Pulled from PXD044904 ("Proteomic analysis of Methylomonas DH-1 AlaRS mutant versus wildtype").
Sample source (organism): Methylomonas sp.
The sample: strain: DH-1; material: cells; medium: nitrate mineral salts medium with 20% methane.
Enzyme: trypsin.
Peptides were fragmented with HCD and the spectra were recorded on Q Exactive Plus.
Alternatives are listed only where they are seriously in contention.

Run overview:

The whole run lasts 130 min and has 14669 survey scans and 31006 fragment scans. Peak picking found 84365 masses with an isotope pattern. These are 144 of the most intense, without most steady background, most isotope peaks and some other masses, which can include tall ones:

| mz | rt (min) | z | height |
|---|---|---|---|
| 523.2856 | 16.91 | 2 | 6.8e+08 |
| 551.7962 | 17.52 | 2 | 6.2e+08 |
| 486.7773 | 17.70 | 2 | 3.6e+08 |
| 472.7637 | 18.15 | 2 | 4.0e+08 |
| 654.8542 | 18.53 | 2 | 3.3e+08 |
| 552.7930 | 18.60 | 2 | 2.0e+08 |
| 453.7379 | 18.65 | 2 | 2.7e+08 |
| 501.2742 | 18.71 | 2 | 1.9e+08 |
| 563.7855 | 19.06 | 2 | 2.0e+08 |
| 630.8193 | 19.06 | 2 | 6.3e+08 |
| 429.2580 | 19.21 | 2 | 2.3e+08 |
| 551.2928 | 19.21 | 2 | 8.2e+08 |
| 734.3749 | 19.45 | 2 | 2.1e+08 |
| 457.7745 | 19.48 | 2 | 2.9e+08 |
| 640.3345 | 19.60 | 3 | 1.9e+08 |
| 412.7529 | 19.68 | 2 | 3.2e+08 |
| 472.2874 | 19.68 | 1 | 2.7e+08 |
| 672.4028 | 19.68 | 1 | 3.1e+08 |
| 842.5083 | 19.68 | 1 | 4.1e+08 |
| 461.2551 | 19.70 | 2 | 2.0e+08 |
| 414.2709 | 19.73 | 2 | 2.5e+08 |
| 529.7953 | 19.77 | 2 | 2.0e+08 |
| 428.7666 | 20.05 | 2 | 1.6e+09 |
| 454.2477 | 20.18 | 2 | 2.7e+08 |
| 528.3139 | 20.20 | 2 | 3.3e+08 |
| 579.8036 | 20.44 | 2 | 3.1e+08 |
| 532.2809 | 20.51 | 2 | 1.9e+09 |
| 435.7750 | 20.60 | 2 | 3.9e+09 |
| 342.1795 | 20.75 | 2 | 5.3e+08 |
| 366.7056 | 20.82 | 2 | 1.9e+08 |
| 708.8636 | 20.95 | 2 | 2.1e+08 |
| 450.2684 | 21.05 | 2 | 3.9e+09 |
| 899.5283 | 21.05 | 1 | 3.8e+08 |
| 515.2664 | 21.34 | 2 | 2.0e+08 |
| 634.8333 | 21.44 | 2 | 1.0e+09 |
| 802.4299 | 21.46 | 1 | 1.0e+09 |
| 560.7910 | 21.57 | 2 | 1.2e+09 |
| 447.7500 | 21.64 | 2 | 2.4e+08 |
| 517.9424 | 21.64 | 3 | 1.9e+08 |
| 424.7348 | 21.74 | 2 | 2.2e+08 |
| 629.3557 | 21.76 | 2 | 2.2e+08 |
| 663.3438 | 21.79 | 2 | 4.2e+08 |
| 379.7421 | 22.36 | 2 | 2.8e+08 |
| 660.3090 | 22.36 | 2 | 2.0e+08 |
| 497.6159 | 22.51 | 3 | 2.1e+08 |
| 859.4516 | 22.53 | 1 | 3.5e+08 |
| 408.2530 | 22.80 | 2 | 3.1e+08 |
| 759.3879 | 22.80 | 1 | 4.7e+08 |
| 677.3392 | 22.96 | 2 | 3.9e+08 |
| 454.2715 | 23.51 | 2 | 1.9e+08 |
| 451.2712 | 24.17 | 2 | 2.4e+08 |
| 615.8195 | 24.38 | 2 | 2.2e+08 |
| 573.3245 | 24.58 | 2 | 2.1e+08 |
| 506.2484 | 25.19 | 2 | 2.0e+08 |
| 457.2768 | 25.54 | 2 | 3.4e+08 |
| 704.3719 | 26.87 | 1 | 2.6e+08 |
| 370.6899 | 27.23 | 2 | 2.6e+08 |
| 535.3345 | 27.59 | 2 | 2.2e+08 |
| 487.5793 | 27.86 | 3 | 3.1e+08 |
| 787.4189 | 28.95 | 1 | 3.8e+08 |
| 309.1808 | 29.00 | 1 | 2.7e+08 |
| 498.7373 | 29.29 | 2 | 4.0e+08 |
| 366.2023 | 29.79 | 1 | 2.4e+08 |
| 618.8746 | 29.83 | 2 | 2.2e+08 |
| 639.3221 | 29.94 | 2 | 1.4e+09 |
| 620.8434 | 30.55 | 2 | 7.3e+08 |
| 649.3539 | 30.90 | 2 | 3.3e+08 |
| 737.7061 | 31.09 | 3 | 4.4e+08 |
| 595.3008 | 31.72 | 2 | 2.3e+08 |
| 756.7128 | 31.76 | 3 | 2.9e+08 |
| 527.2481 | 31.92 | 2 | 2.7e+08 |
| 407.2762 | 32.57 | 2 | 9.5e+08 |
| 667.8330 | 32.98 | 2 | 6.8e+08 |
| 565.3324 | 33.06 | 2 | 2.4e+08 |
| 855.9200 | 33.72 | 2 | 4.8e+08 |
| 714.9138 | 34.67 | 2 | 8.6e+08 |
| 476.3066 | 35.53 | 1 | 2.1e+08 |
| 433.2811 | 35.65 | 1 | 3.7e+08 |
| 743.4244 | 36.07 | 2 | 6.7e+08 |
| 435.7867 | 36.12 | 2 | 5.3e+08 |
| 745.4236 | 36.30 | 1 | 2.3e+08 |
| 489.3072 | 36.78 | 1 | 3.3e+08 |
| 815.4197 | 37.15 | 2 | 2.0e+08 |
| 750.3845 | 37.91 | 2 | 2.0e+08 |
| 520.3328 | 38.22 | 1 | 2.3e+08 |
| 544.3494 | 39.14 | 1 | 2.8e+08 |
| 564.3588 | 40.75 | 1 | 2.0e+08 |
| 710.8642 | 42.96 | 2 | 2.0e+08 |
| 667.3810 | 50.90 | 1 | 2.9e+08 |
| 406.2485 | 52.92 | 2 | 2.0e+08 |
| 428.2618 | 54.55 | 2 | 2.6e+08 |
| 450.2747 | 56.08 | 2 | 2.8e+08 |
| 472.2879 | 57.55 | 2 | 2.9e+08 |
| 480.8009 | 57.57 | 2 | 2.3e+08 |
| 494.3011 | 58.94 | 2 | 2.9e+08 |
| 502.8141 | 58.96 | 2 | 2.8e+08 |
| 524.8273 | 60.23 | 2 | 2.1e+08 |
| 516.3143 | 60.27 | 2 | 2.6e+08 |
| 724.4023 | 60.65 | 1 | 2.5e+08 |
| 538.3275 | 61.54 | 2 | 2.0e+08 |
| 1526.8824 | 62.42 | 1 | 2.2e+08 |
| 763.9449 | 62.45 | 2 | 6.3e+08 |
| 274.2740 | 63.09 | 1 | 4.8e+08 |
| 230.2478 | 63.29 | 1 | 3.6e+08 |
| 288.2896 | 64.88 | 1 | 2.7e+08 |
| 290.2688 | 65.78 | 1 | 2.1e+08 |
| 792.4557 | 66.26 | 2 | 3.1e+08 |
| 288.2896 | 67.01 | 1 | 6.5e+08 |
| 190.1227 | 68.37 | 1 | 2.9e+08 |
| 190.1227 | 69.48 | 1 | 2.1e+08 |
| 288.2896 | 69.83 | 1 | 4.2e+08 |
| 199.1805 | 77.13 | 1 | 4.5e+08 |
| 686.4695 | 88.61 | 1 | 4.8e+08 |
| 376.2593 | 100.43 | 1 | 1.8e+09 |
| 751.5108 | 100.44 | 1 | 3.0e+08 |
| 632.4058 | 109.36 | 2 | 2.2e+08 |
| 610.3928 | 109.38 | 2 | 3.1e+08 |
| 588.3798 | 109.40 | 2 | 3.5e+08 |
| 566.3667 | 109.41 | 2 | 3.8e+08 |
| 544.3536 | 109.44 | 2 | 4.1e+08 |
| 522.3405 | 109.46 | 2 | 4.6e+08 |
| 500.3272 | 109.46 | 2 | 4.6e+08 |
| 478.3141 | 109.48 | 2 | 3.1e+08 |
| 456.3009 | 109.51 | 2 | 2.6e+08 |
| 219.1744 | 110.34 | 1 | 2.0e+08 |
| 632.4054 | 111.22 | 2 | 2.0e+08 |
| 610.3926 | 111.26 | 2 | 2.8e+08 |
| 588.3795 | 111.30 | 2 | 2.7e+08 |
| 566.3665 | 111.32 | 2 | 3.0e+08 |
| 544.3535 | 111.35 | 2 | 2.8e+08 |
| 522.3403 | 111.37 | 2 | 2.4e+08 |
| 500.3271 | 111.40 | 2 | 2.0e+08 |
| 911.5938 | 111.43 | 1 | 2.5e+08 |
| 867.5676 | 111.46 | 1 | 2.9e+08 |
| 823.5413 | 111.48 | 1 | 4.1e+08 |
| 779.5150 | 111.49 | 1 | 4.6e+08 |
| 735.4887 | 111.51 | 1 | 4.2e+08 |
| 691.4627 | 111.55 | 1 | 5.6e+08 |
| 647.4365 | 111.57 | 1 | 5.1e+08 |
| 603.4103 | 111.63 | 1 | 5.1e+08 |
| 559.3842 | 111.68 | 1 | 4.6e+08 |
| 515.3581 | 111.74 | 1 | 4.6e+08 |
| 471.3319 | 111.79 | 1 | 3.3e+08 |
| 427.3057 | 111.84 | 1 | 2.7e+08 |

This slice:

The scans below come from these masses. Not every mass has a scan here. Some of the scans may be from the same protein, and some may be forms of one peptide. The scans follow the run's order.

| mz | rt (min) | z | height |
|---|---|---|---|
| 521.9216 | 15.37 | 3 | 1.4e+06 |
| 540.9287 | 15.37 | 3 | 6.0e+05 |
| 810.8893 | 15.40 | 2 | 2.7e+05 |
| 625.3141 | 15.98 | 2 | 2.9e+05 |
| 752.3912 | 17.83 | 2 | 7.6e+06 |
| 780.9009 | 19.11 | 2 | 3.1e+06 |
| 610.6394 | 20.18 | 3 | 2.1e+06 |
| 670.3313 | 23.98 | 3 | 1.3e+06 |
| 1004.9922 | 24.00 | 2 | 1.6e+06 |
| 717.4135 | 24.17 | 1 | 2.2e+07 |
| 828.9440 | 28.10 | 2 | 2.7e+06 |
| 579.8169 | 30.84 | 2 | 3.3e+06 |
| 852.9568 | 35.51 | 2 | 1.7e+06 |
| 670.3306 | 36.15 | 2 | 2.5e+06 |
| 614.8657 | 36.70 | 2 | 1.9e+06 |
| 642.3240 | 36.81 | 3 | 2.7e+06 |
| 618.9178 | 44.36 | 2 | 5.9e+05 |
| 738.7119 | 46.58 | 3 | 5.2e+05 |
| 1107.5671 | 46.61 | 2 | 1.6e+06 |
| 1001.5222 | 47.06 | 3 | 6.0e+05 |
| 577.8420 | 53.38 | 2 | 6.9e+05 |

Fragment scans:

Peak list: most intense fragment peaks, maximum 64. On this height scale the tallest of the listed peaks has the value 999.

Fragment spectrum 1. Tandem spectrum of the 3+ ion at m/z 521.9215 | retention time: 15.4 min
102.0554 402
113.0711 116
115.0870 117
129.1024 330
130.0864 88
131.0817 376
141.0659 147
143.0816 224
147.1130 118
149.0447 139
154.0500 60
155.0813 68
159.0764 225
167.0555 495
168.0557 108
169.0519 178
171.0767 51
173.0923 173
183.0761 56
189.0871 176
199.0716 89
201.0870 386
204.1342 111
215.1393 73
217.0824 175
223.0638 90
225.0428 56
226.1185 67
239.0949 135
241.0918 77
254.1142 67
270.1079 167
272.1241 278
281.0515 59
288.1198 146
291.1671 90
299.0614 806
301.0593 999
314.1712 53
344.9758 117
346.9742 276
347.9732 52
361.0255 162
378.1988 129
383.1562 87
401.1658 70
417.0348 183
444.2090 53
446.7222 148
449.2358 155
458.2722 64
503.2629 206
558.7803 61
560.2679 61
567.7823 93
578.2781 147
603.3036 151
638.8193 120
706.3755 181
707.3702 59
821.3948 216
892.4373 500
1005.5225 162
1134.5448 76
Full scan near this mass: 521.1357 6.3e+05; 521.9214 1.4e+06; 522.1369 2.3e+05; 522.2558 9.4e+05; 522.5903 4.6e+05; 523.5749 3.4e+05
Proposed sequence: ASEAAEIADKEASSGK
Posterior probability: 99%
Identified fragments: 102.06 immonium E | 129.10 y1-H2O | 130.09 y1-NH3 | 131.08 a2 | 141.07 b2-H2O | 147.11 y1 | 159.08 b2 | 204.13 y2 | 254.11 internal-EAA-H2O | 270.11 b3-H2O | 272.12 internal-EAA | 288.12 b3 | 291.17 y3 | 314.17 internal-AEI | 378.20 y4 | 401.17 internal-EAAE | 444.21 internal-ADKE | 446.72 y9^2 | 449.24 y5 | 503.26 y10^2 | 558.78 y11-H2O^2 | 560.27 y6-H2O | 567.78 y11^2 | 578.28 y6 | 603.30 y12^2 | 638.82 y13^2 | 706.38 y7 | 821.39 y8 | 892.44 y9 | 1005.52 y10

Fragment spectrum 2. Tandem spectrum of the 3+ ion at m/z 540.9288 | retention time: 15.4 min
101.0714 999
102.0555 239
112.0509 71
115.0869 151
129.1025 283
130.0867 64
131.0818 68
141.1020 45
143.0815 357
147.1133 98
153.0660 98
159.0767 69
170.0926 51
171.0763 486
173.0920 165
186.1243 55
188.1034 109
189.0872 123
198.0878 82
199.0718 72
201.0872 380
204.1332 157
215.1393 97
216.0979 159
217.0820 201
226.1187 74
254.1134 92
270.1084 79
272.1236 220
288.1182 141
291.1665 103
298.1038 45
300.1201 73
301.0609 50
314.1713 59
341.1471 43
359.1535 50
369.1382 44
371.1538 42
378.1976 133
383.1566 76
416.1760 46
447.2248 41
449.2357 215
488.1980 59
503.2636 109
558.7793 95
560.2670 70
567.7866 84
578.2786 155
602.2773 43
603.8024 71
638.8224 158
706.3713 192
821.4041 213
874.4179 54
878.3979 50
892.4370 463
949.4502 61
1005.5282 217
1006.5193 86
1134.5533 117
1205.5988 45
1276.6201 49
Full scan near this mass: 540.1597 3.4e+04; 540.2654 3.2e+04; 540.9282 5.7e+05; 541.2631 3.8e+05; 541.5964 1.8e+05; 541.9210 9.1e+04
Relative to scan 1, the neutral mass is about 57.02 Da heavier. Recurring here: scan 1's y6, y7, y8, y9, y10, y10^2, y11^2 and y13^2. Shifted by that mass: that scan's b2 to 216.10.
Proposed sequence: [+57.0215]-ASEAAEIADKEASSGK
Posterior probability: 65%
Identified fragments: 101.07 a1 | 102.06 immonium E | 115.09 internal-AA-CO | 129.10 y1-H2O | 130.09 y1-NH3 | 131.08 internal-AS-CO | 143.08 internal-AA | 147.11 y1 | 159.08 internal-AS | 173.09 internal-EA-CO | 186.12 y2-H2O | 188.10 a2 | 189.09 internal-SE-CO | 198.09 b2-H2O | 199.07 internal-SE-H2O | 201.09 internal-EA | 204.13 y2 | 216.10 b2 | 217.08 internal-SE | 254.11 internal-EAA-H2O | 270.11 internal-SEA-H2O | 272.12 internal-EAA | 288.12 internal-SEA | 291.17 y3 | 314.17 internal-AEI | 359.15 internal-SEAA | 378.20 y4 | 416.18 b4 | 449.24 y5 | 503.26 y10^2 | 558.78 y11-H2O^2 | 560.27 y6-H2O | 567.79 y11^2 | 578.28 y6 | 638.82 y13^2 | 706.37 y7 | 821.40 y8 | 874.42 y9-H2O | 892.44 y9 | 1005.53 y10 | 1134.55 y11 | 1205.60 y12

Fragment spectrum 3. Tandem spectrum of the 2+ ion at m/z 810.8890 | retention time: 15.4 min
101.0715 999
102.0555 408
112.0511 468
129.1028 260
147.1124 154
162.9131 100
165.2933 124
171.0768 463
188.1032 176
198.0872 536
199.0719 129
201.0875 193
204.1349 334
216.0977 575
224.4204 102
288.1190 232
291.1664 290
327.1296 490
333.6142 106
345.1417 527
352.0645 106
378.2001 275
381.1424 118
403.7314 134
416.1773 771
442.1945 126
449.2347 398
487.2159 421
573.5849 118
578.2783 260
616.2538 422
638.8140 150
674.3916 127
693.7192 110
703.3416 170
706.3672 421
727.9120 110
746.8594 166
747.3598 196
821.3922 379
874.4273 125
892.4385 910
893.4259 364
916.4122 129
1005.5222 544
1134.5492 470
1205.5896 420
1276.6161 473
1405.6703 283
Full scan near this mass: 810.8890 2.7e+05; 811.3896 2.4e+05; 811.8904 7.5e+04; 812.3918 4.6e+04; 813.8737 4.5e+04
Relative to scan 1, this peptide measures about 57.02 Da heavier. The peaks in common include scan 1's y4, y5, y6, y7, y8, y9, y10 and y13^2. Moved by the same mass: that scan's b2 to 216.10, b3 to 345.14.
Proposed sequence: [+57.0215]-ASEAAEIADKEASSGK
Posterior probability: 90%
Identified fragments: 101.07 a1 | 102.06 immonium E | 129.10 y1-H2O | 147.11 y1 | 188.10 a2 | 198.09 b2-H2O | 201.09 internal-EA | 204.13 y2 | 216.10 b2 | 288.12 internal-SEA | 291.17 y3 | 327.13 b3-H2O | 345.14 b3 | 378.20 y4 | 416.18 b4 | 449.23 y5 | 487.22 b5 | 578.28 y6 | 616.25 b6 | 638.81 y13^2 | 703.34 y14^2 | 706.37 y7 | 746.86 y15^2 | 747.36 y15^2 iso1 | 821.39 y8 | 874.43 y9-H2O | 892.44 y9 | 1005.52 y10 | 1134.55 y11 | 1205.59 y12 | 1276.62 y13 | 1405.67 y14

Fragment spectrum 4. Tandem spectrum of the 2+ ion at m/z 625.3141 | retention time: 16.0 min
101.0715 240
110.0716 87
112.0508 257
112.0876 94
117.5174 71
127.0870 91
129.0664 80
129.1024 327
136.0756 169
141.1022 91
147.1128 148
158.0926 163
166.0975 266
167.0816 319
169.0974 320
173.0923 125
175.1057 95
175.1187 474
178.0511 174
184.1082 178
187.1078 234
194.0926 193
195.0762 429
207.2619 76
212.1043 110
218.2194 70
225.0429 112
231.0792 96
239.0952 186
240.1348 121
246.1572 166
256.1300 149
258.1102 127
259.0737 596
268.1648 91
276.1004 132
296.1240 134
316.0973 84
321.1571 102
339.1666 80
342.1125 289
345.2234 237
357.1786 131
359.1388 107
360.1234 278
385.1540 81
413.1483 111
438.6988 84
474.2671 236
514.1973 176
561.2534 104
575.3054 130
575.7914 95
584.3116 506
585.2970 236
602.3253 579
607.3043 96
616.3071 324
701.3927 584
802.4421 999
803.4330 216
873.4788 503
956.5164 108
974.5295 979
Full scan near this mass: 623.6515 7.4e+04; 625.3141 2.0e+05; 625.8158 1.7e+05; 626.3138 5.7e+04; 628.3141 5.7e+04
Proposed sequence: QM[+15.9949]TATVQEVAR
Posterior probability: 99%
Identified fragments: 101.07 a1 | 112.09 immonium R-NH3 | 158.09 y1-NH3 | 173.09 internal-TA | 175.12 y1 | 212.10 b2-CH4SO | 246.16 y2 | 258.11 internal-QE | 259.07 b2-NH3 | 276.10 b2 | 339.17 internal-VQE-H2O | 345.22 y3 | 357.18 internal-VQE | 359.14 b3-H2O | 360.12 b3-NH3 | 474.27 y4 | 584.31 y5-H2O | 585.30 y5-NH3 | 602.33 y5 | 616.31 precursor-H2O^2 | 701.39 y6 | 802.44 y7 | 873.48 y8 | 956.52 y9-H2O | 974.53 y9

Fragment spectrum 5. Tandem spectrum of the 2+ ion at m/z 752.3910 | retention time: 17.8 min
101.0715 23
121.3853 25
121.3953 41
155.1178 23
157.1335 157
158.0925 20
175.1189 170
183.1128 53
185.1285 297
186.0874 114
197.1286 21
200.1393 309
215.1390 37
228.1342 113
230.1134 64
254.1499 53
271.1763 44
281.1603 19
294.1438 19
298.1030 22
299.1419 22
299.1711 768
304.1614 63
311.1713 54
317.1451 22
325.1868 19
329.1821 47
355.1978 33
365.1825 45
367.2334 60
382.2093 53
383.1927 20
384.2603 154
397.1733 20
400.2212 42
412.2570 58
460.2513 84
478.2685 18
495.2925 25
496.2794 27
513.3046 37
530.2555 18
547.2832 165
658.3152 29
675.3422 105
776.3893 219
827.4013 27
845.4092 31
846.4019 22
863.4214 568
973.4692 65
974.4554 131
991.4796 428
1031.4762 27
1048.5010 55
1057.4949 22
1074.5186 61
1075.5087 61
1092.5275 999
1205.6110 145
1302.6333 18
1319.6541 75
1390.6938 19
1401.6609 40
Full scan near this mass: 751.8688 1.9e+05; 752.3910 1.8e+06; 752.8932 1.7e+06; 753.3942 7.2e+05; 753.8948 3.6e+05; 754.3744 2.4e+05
Proposed sequence: LANITQSTQSGVER
Posterior probability: 99%
Identified fragments: 101.07 immonium Q | 157.13 a2 | 158.09 y1-NH3 | 175.12 y1 | 185.13 b2 | 186.09 internal-AN | 197.13 internal-IT-H2O | 200.14 internal-NI-CO | 215.14 internal-IT | 228.13 internal-NI | 230.11 internal-TQ | 271.18 a3 | 281.16 b3-H2O | 299.17 b3 | 304.16 y2 | 311.17 internal-NIT-H2O | 317.15 internal-TQS | 329.18 internal-NIT | 384.26 a4 | 400.22 internal-ANIT | 412.26 b4 | 460.25 y4 | 495.29 b5-H2O | 496.28 b5-NH3 | 513.30 b5 | 530.26 y5-NH3 | 547.28 y5 | 658.32 y6-NH3 | 675.34 y6 | 776.39 y7 | 845.41 y8-H2O | 846.40 y8-NH3 | 863.42 y8 | 973.47 y9-H2O | 974.46 y9-NH3 | 991.48 y9 | 1074.52 y10-H2O | 1075.51 y10-NH3 | 1092.53 y10 | 1205.61 y11 | 1302.63 y12-NH3 | 1319.65 y12 | 1390.69 y13

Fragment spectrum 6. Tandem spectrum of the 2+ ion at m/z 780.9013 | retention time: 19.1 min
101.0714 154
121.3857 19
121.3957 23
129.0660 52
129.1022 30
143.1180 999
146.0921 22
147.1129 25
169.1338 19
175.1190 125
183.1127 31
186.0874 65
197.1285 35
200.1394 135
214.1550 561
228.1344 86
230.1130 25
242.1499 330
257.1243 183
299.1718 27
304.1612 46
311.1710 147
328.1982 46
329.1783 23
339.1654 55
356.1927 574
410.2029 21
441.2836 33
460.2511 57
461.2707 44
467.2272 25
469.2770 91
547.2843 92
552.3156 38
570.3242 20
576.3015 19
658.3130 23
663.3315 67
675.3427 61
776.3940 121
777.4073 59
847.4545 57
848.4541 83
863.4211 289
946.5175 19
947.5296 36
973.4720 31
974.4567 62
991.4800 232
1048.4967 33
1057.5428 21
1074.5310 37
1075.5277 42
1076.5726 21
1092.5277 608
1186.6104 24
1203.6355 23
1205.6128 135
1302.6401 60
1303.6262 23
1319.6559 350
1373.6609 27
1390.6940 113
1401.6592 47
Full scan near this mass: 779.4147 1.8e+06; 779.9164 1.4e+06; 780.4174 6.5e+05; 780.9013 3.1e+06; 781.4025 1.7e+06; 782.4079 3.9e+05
Relative to scan 5, this peptide measures about 57.02 Da heavier. Recurring here: scan 5's y6, y7, y8, y9, y10, y11, y12 and y13. Moved by the same mass: that scan's b2 to 242.15, b3 to 356.19, b4 to 469.28, b5 to 570.32.
Proposed sequence: [+57.0215]-LANITQSTQSGVER
Posterior probability: 75%
Identified fragments: 101.07 immonium Q | 143.12 a1 | 175.12 y1 | 186.09 internal-AN | 200.14 internal-NI-CO | 214.16 a2 | 228.13 internal-NI | 230.11 internal-TQ | 242.15 b2 | 299.17 internal-ANI | 304.16 y2 | 328.20 a3 | 339.17 b3-NH3 | 356.19 b3 | 441.28 a4 | 460.25 y4 | 469.28 b4 | 547.28 y5 | 552.32 b5-H2O | 570.32 b5 | 658.31 y6-NH3 | 675.34 y6 | 776.39 y7 | 863.42 y8 | 973.47 y9-H2O | 974.46 y9-NH3 | 991.48 y9 | 1092.53 y10 | 1205.61 y11 | 1302.64 y12-NH3 | 1319.66 y12 | 1373.66 y13-NH3 | 1390.69 y13

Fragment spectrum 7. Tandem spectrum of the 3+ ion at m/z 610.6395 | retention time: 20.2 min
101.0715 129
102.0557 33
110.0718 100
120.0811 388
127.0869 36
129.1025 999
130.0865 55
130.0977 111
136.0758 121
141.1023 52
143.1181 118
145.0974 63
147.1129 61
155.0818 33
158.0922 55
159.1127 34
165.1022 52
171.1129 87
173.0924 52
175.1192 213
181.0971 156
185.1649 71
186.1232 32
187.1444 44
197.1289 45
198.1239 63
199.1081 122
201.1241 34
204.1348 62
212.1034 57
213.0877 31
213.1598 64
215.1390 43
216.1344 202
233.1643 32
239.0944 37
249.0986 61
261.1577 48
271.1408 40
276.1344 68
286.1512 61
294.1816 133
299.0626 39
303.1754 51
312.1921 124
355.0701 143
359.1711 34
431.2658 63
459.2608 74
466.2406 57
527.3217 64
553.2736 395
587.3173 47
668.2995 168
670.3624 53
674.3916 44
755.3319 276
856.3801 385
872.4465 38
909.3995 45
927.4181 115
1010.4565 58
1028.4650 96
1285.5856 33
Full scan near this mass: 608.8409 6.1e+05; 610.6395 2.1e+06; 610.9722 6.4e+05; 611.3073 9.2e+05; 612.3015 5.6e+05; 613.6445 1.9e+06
Proposed sequence: SKPTLFQTATSDSYQR
Posterior probability: 99%
Identified fragments: 101.07 immonium Q | 120.08 immonium F | 136.08 immonium Y | 145.10 internal-TA-CO | 155.08 internal-TA-H2O | 158.09 y1-NH3 | 173.09 internal-TA | 175.12 y1 | 187.14 internal-TL-CO | 197.13 internal-TL-H2O | 198.12 b2-H2O | 199.11 b2-NH3 | 215.14 internal-TL | 216.13 b2 | 233.16 internal-LF-CO | 261.16 internal-LF | 276.13 internal-FQ | 286.15 y2-NH3 | 294.18 internal-PTL-H2O | 303.18 y2 | 312.19 internal-PTL | 459.26 internal-PTLF | 466.24 y3 | 527.32 b5 | 553.27 y4 | 587.32 internal-PTLFQ | 668.30 y5 | 674.39 b6 | 755.33 y6 | 856.38 y7 | 909.40 y8-H2O | 927.42 y8 | 1010.46 y9-H2O | 1028.47 y9 | 1285.59 y11-H2O

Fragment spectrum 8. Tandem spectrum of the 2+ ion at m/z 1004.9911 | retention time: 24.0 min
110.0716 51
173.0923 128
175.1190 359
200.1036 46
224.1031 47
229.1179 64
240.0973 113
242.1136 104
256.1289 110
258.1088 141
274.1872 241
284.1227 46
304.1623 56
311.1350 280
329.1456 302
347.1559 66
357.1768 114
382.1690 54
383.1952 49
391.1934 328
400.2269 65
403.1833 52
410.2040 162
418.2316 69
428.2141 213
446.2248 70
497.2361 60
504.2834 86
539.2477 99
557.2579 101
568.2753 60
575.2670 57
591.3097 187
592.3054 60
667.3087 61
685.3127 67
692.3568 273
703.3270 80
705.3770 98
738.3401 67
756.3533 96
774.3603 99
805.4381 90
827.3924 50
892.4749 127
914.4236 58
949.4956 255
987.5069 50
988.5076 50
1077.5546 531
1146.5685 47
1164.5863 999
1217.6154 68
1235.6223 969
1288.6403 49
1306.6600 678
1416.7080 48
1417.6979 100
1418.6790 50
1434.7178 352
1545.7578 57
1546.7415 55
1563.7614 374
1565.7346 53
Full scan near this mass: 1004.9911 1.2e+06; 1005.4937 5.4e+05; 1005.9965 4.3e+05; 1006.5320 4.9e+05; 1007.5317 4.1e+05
Proposed sequence: ATSSVEQAASAGGSITSISER
Posterior probability: 99%
Identified fragments: 173.09 b2 | 175.12 y1 | 200.10 internal-QA | 229.12 internal-VE | 240.10 internal-EQ-H2O | 242.11 b3-H2O | 258.11 internal-EQ | 304.16 y2 | 329.15 b4-H2O | 347.16 b4 | 357.18 internal-VEQ | 391.19 y3 | 403.18 internal-SSVE | 418.23 a5 | 428.21 b5-H2O | 446.22 b5 | 557.26 b6-H2O | 575.27 b6 | 591.31 y5 | 685.31 b7-H2O | 692.36 y6 | 703.33 b7 | 756.35 b8-H2O | 774.36 b8 | 805.44 y7 | 827.39 b9-H2O | 892.47 y8 | 914.42 b10-H2O | 949.50 y9 | 988.51 y10-H2O | 1077.55 y11 | 1146.57 y12-H2O | 1164.59 y12 | 1217.62 y13-H2O | 1235.62 y13 | 1288.64 y14-H2O | 1306.66 y14 | 1416.71 y15-H2O | 1417.70 y15-NH3 | 1418.68 b16 | 1434.72 y15 | 1545.76 y16-H2O | 1546.74 y16-NH3 | 1563.76 y16

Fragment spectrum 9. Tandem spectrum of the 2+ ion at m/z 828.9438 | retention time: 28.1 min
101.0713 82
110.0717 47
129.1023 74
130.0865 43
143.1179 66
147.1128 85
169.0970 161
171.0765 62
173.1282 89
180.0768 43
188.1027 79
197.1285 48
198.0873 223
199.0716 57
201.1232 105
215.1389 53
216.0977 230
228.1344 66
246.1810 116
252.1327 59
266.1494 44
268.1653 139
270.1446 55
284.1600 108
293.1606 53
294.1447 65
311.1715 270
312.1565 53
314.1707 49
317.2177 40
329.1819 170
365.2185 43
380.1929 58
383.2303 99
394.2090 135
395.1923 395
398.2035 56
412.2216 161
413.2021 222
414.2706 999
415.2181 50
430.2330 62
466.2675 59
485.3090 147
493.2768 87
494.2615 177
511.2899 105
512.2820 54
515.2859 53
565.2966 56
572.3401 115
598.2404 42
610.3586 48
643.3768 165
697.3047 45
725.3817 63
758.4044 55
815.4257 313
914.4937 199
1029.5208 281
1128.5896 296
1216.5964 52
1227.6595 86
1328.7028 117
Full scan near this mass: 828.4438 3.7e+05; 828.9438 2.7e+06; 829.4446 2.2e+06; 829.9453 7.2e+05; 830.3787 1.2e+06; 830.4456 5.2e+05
Proposed sequence: QSITVVDVGDASAPAVK
Posterior probability: 99%
Identified fragments: 101.07 a1 | 129.10 y1-H2O | 130.09 y1-NH3 | 147.11 y1 | 169.10 internal-AP | 173.13 internal-SI-CO | 188.10 a2 | 197.13 internal-IT-H2O | 198.09 b2-H2O | 199.07 b2-NH3 | 201.12 internal-SI | 215.14 internal-IT | 216.10 b2 | 246.18 y2 | 268.17 internal-PAV | 311.17 b3-H2O | 312.16 b3-NH3 | 314.17 internal-VVD | 317.22 y3 | 329.18 b3 | 412.22 b4-H2O | 413.20 b4-NH3 | 414.27 y4 | 415.22 internal-TVVD | 430.23 b4 | 485.31 y5 | 511.29 b5-H2O | 572.34 y6 | 610.36 b6-H2O | 643.38 y7 | 725.38 b7-H2O | 758.40 y8 | 815.43 y9 | 914.49 y10 | 1029.52 y11 | 1128.59 y12 | 1227.66 y13 | 1328.70 y14

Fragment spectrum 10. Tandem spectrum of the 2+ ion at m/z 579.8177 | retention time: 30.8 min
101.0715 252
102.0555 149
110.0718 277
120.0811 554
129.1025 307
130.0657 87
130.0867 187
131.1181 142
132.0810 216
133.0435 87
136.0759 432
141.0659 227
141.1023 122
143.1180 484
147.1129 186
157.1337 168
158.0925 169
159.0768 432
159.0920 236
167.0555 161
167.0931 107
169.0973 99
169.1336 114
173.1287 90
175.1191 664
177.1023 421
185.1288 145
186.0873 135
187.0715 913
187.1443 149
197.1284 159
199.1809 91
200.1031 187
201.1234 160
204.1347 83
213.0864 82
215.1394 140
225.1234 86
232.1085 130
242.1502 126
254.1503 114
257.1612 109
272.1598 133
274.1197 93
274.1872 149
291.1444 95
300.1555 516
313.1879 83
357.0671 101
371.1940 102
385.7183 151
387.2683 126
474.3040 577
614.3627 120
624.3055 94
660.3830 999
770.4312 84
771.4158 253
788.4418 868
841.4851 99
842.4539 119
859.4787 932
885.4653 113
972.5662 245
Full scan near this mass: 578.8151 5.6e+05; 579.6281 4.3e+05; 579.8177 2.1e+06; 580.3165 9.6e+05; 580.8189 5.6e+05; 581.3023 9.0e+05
Proposed sequence: GELAQWSLVR
Posterior probability: 99%
Identified fragments: 101.07 immonium Q | 102.06 immonium E | 157.13 internal-LA-CO | 158.09 y1-NH3 | 159.08 a2 | 159.09 immonium W | 173.13 internal-SL-CO | 175.12 y1 | 185.13 internal-LA | 187.07 b2 | 200.10 internal-AQ | 201.12 internal-SL | 257.16 y2-NH3 | 272.16 a3 | 274.12 internal-WS | 274.19 y2 | 300.16 b3 | 313.19 internal-LAQ | 371.19 b4 | 385.72 y6-H2O^2 | 387.27 y3 | 474.30 y4 | 660.38 y5 | 770.43 y6-H2O | 771.42 y6-NH3 | 788.44 y6 | 842.45 y7-NH3 | 859.48 y7 | 972.57 y8

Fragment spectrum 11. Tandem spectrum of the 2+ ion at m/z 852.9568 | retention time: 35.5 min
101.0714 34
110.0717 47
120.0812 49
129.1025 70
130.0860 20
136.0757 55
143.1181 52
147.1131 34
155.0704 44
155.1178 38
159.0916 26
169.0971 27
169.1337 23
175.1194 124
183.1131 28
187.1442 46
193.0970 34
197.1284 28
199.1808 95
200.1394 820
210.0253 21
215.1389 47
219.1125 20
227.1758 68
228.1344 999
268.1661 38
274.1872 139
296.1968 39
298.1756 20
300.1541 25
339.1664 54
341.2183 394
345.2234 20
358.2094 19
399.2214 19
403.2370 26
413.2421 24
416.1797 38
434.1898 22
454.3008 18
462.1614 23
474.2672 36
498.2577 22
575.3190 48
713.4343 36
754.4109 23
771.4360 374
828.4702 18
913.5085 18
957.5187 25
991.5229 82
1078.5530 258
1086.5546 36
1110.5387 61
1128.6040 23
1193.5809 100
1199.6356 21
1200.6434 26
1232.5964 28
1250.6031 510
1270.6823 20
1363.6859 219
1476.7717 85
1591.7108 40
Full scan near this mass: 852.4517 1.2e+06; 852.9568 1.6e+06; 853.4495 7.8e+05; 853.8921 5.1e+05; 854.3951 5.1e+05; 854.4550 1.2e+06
Proposed sequence: TLFAAIEEQNQIAVR picked at isotope +2
Posterior probability: 70%
Identified fragments: 101.07 immonium Q | 120.08 immonium F | 175.12 y1 | 187.14 a2 | 197.13 b2-H2O | 215.14 b2 | 274.19 y2 | 345.22 y3 | 828.47 y7 | 957.52 y8 | 1086.55 y9 | 1199.64 y10 | 1200.64 y10 iso1 | 1270.68 y11

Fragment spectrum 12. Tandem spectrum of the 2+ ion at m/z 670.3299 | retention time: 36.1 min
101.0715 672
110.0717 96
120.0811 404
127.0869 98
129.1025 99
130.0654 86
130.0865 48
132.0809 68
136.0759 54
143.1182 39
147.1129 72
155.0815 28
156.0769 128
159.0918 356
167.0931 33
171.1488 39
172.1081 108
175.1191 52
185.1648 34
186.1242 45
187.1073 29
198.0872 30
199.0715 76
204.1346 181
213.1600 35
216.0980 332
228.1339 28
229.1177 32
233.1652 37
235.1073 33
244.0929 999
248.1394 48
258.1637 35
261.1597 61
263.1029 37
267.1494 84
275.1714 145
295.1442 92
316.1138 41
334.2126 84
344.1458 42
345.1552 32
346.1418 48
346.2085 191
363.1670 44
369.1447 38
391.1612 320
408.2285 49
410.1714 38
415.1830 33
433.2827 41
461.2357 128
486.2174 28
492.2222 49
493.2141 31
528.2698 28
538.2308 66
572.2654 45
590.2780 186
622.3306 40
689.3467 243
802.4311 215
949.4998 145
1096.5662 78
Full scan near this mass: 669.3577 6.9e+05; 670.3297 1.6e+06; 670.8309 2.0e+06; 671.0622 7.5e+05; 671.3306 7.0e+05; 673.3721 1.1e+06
Proposed sequence: [+57.0215]-ADFFLVEDAAGK
Posterior probability: 70%
Identified fragments: 101.07 a1 | 120.08 immonium F | 129.10 y1-H2O | 130.09 y1-NH3 | 147.11 y1 | 185.16 internal-LV-CO | 186.12 y2-H2O | 187.11 y2-NH3 | 204.13 y2 | 213.16 internal-LV | 216.10 a2 | 229.12 internal-VE | 233.17 internal-FL-CO | 235.11 internal-DF-CO | 244.09 b2 | 261.16 internal-FL | 263.10 internal-DF | 267.15 internal-FF-CO | 275.17 y3 | 295.14 internal-FF | 316.11 internal-EDA | 344.15 internal-VED | 346.21 y4 | 363.17 a3 | 391.16 b3 | 408.23 internal-FFL | 410.17 internal-DFF | 415.18 internal-VEDA | 461.24 y5 | 538.23 b4 | 572.27 y6-H2O | 590.28 y6 | 689.35 y7 | 802.43 y8 | 949.50 y9 | 1096.57 y10

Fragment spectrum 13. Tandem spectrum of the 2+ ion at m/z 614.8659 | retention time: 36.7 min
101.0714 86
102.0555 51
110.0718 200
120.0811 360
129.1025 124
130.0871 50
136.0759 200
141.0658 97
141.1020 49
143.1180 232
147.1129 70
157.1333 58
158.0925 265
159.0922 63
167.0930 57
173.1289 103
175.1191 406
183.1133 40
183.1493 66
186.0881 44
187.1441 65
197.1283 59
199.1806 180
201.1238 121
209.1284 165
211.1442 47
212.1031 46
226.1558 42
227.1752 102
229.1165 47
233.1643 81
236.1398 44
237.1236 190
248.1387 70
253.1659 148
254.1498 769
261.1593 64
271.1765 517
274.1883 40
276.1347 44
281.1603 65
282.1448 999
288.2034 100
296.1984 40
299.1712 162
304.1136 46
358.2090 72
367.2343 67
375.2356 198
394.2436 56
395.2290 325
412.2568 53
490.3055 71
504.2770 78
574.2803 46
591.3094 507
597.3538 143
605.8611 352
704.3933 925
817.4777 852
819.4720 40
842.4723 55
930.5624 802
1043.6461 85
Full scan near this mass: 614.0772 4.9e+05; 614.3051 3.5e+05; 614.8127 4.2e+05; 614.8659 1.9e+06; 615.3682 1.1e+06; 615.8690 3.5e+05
Proposed sequence: [+57.0215]-QLLILSESIR
Posterior probability: 90%
Identified fragments: 101.07 immonium Q | 102.06 immonium E | 158.09 a1 | 173.13 internal-LS-CO | 175.12 y1 | 183.11 internal-LS-H2O | 186.09 b1 | 199.18 internal-LL-CO | 201.12 internal-LS | 227.18 internal-LL | 271.18 a2 | 281.16 b2-H2O | 282.14 b2-NH3 | 288.20 y2 | 299.17 b2 | 304.11 internal-SES | 358.21 y3-NH3 | 375.24 y3 | 394.24 b3-H2O | 395.23 b3-NH3 | 412.26 b3 | 504.28 y4 | 574.28 y5-NH3 | 591.31 y5 | 605.86 precursor-H2O^2 | 704.39 y6 | 817.48 y7 | 930.56 y8 | 1043.65 y9

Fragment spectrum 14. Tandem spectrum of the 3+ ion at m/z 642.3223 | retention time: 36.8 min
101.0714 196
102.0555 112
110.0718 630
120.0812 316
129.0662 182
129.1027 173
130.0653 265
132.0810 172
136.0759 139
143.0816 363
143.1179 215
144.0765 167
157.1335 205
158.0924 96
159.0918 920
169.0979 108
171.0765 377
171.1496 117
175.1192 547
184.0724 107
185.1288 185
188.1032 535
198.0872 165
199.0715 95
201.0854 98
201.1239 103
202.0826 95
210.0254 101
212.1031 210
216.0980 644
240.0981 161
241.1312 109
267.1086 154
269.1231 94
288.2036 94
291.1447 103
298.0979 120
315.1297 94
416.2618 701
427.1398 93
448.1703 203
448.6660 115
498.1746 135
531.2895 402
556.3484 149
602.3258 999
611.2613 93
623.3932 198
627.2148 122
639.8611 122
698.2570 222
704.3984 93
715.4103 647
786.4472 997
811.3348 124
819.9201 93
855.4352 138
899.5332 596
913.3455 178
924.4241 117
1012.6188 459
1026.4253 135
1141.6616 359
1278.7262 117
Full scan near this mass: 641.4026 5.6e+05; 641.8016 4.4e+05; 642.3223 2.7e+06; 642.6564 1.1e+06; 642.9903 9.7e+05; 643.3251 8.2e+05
Proposed sequence: NTAEAC[+57.0215]HELLALADQLR
Posterior probability: 99%
Identified fragments: 101.07 immonium Q | 102.06 immonium E | 110.07 immonium H | 157.13 internal-LA-CO | 158.09 y1-NH3 | 175.12 y1 | 185.13 internal-LA | 188.10 a2 | 198.09 b2-H2O | 199.07 b2-NH3 | 201.09 internal-AE | 216.10 b2 | 267.11 internal-HE | 269.12 b3-H2O | 288.20 y2 | 298.10 internal-C[+57.0215]H | 315.13 internal-ADQ | 416.26 y3 | 427.14 internal-C[+57.0215]HE | 448.17 b8-H2O^2 | 448.67 b8-NH3^2 | 498.17 internal-EAC[+57.0215]H | 531.29 y4 | 602.33 y5 | 639.86 y11^2 | 715.41 y6 | 786.45 y7 | 819.92 y14^2 | 855.44 y15^2 | 899.53 y8 | 913.35 b8 | 1012.62 y9 | 1026.43 b9 | 1141.66 y10 | 1278.73 y11

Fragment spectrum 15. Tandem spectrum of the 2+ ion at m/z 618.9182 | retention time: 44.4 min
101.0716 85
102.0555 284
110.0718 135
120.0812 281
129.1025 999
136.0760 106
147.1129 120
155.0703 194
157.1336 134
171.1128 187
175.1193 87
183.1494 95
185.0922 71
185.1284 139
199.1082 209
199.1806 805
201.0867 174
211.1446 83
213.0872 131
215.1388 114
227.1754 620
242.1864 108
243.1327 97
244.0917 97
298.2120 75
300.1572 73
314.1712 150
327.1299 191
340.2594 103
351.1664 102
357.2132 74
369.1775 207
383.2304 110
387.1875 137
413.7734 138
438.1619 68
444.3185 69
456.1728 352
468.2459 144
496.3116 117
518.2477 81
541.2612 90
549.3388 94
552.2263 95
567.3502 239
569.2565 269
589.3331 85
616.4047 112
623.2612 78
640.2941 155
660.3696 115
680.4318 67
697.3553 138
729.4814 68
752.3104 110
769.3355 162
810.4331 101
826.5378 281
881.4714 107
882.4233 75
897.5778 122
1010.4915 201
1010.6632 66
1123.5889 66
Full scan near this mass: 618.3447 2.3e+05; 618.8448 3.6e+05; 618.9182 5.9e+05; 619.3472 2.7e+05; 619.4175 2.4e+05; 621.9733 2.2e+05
Proposed sequence: IIIAPLTALALK
Posterior probability: 99%
Identified fragments: 129.10 y1-H2O | 147.11 y1 | 199.18 a2 | 227.18 b2 | 242.19 y2-H2O | 298.21 internal-IIA | 340.26 b3 | 357.21 internal-TALA | 383.23 internal-APLT | 413.77 y8^2 | 444.32 y4 | 496.31 internal-PLTAL | 567.35 internal-PLTALA | 616.40 y6 | 729.48 y7 | 826.54 y8 | 897.58 y9 | 1010.66 y10

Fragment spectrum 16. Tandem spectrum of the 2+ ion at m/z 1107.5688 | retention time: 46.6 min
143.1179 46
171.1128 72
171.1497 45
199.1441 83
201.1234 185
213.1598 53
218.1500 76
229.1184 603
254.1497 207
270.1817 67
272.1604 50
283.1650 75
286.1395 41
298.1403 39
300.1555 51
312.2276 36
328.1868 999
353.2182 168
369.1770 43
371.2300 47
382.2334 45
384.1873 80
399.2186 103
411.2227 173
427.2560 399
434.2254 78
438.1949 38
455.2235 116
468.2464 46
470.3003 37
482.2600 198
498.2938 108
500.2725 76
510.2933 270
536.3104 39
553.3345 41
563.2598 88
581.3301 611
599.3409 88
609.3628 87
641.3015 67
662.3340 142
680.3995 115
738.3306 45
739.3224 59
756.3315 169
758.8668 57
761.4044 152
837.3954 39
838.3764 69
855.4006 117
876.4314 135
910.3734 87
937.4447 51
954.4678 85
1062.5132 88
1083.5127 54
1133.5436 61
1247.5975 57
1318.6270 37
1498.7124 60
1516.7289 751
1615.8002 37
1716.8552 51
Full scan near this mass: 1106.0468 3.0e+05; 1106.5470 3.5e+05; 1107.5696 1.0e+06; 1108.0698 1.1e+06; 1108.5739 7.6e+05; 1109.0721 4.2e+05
Proposed sequence: DLVVATVPTANAWDVVESEAK
Posterior probability: 99%
Identified fragments: 143.12 internal-VA-CO | 171.11 internal-VA | 171.15 internal-VV-CO | 199.14 internal-VV | 201.12 a2 | 213.16 internal-LV | 218.15 y2 | 229.12 b2 | 254.15 internal-VAT-H2O | 270.18 internal-VVA | 272.16 internal-VAT | 312.23 internal-LVV | 328.19 b3 | 371.23 internal-VVAT | 384.19 internal-PTAN | 427.26 b4 | 434.23 y4 | 455.22 internal-PTANA | 470.30 a5 | 498.29 b5 | 581.33 b6-H2O | 599.34 b6 | 641.30 internal-PTANAW | 662.33 y6 | 680.40 b7-H2O | 758.87 y14^2 | 761.40 y7 | 876.43 y8 | 1062.51 y9 | 1133.54 y10 | 1247.60 y11 | 1318.63 y12 | 1498.71 y14-H2O | 1516.73 y14 | 1615.80 y15 | 1716.86 y16

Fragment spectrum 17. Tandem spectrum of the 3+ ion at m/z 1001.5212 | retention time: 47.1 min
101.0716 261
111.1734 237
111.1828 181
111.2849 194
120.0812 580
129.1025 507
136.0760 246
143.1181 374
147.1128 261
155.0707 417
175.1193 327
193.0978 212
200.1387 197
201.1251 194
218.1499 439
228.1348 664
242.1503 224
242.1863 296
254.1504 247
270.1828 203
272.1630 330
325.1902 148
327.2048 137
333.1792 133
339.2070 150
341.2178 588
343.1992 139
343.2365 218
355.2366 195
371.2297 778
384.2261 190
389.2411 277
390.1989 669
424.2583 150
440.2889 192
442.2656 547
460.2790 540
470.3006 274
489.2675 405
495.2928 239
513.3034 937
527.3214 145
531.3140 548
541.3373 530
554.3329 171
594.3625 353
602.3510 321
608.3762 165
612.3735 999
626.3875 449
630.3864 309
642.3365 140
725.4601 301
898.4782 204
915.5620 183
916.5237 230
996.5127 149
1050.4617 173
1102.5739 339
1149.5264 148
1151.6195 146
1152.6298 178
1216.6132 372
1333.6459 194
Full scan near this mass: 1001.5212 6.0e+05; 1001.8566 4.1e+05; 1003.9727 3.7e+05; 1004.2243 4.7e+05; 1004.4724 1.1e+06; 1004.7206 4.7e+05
Proposed sequence: LNLVENGQQITSVEFLNGENSLLVGDAK picked at isotope +1
Posterior probability: 90%
Identified fragments: 101.07 immonium Q | 120.08 immonium F | 129.10 y1-H2O | 147.11 y1 | 200.14 a2 | 201.13 y2-NH3 | 218.15 y2 | 228.13 b2 | 270.18 internal-LVG | 325.19 internal-QIT-H2O | 327.20 internal-NLV | 333.18 y3 | 341.22 b3 | 343.20 internal-QIT | 390.20 y4 | 440.29 b4 | 489.27 y5 | 602.35 y6 | 996.51 b9 | 1102.57 y11 | 1216.61 y12

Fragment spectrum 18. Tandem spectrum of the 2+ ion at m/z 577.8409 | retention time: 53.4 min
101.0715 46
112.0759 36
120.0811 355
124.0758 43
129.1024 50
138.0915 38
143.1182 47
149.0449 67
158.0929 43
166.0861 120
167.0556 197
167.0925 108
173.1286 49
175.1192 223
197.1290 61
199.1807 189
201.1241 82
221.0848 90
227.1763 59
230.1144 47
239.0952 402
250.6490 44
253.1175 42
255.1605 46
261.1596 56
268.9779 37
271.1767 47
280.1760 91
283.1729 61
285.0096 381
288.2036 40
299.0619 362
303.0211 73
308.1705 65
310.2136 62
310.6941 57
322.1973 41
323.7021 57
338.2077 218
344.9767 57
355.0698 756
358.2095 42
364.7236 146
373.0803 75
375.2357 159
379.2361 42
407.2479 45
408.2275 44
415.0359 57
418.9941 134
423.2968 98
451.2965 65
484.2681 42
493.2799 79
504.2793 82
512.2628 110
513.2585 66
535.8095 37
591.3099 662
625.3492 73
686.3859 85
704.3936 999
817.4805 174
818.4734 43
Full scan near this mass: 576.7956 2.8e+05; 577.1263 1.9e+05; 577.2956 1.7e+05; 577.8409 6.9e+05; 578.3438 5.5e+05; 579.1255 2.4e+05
Against scan 13, this peptide measures about 74.05 Da lighter. The peaks in common include scan 13's y1, y2, y3, y4, y5, y6 and y7. Shifted by that mass: scan 13's b3 to 338.21.
Proposed sequence: [-17.0265]-QLLILSESIR
Posterior probability: 98%
Identified fragments: 101.07 immonium Q | 158.09 y1-NH3 | 175.12 y1 | 197.13 a2 | 271.18 y2-NH3 | 288.20 y2 | 310.21 a3 | 338.21 b3 | 358.21 y3-NH3 | 375.24 y3 | 423.30 a4 | 451.30 b4 | 504.28 y4 | 591.31 y5 | 686.39 y6-H2O | 704.39 y6 | 817.48 y7

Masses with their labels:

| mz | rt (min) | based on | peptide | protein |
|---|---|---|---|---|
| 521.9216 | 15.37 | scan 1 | ASEAAEIADKEASSGK | Chemotaxis protein (A0A291IJ76) |
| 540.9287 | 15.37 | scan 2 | [+57.0215]-ASEAAEIADKEASSGK (uncertain) | Chemotaxis protein (A0A291IJ76), if the peptide is right |
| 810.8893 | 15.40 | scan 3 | [+57.0215]-ASEAAEIADKEASSGK | Chemotaxis protein (A0A291IJ76) |
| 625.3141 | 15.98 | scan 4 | QM[+15.9949]TATVQEVAR | Chemotaxis protein (A0A291IJ76) |
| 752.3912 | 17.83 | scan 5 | LANITQSTQSGVER | Chemotaxis protein (A0A291IJ76) |
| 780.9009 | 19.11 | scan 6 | [+57.0215]-LANITQSTQSGVER (uncertain) | Chemotaxis protein (A0A291IJ76), if the peptide is right |
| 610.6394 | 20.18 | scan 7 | SKPTLFQTATSDSYQR | Phosphate ABC transporter permease (A0AA91I671) |
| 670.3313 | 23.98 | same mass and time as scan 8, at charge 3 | ATSSVEQAASAGGSITSISER | Chemotaxis protein (A0A291IJ76) |
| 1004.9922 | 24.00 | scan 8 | ATSSVEQAASAGGSITSISER | Chemotaxis protein (A0A291IJ76) |
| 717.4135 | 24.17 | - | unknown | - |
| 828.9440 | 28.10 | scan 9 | QSITVVDVGDASAPAVK | Phosphate ABC transporter permease (A0AA91I671) |
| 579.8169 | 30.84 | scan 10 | GELAQWSLVR | Phosphate ABC transporter permease (A0AA91I671) |
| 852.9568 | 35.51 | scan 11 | TLFAAIEEQNQIAVR picked at isotope +2 (uncertain) | Phosphate ABC transporter permease (A0AA91I671), if the peptide is right |
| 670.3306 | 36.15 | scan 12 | [+57.0215]-ADFFLVEDAAGK (uncertain) | Phosphate ABC transporter permease (A0AA91I671), if the peptide is right |
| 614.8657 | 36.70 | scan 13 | [+57.0215]-QLLILSESIR | Chemotaxis protein (A0A291IJ76) |
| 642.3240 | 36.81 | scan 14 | NTAEAC[+57.0215]HELLALADQLR | Chemotaxis protein (A0A291IJ76) |
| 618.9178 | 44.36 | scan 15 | IIIAPLTALALK | Chemotaxis protein (A0A291IJ76) |
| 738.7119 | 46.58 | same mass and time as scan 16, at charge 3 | DLVVATVPTANAWDVVESEAK | Chemotaxis protein (A0A291IJ76) |
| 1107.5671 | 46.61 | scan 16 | DLVVATVPTANAWDVVESEAK | Chemotaxis protein (A0A291IJ76) |
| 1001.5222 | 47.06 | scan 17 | LNLVENGQQITSVEFLNGENSLLVGDAK picked at isotope +1 | Phosphate ABC transporter permease (A0AA91I671) |
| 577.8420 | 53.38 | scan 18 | [-17.0265]-QLLILSESIR | Chemotaxis protein (A0A291IJ76) |

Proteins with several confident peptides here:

- Scans 1, 3, 4, 5, 8, 13, 14, 15, 16 and 18: 8 peptides of Chemotaxis protein (A1356_00590, A0A291IJ76, Methylomonas koyamae). These scans cover residues 50-59, 90-110, 253-264, 322-335, 349-359, 364-379, 494-514 and 559-575 of its 583 residues. Scans 2 and 6 may belong here too.
- Scans 7, 9, 10 and 17: 4 peptides of Phosphate ABC transporter permease (A1356_12150, A0AA91I671, Methylomonas koyamae). These scans cover residues 9-24, 266-282 and 285-322 of its 760 residues. Scans 11 and 12 may belong here too.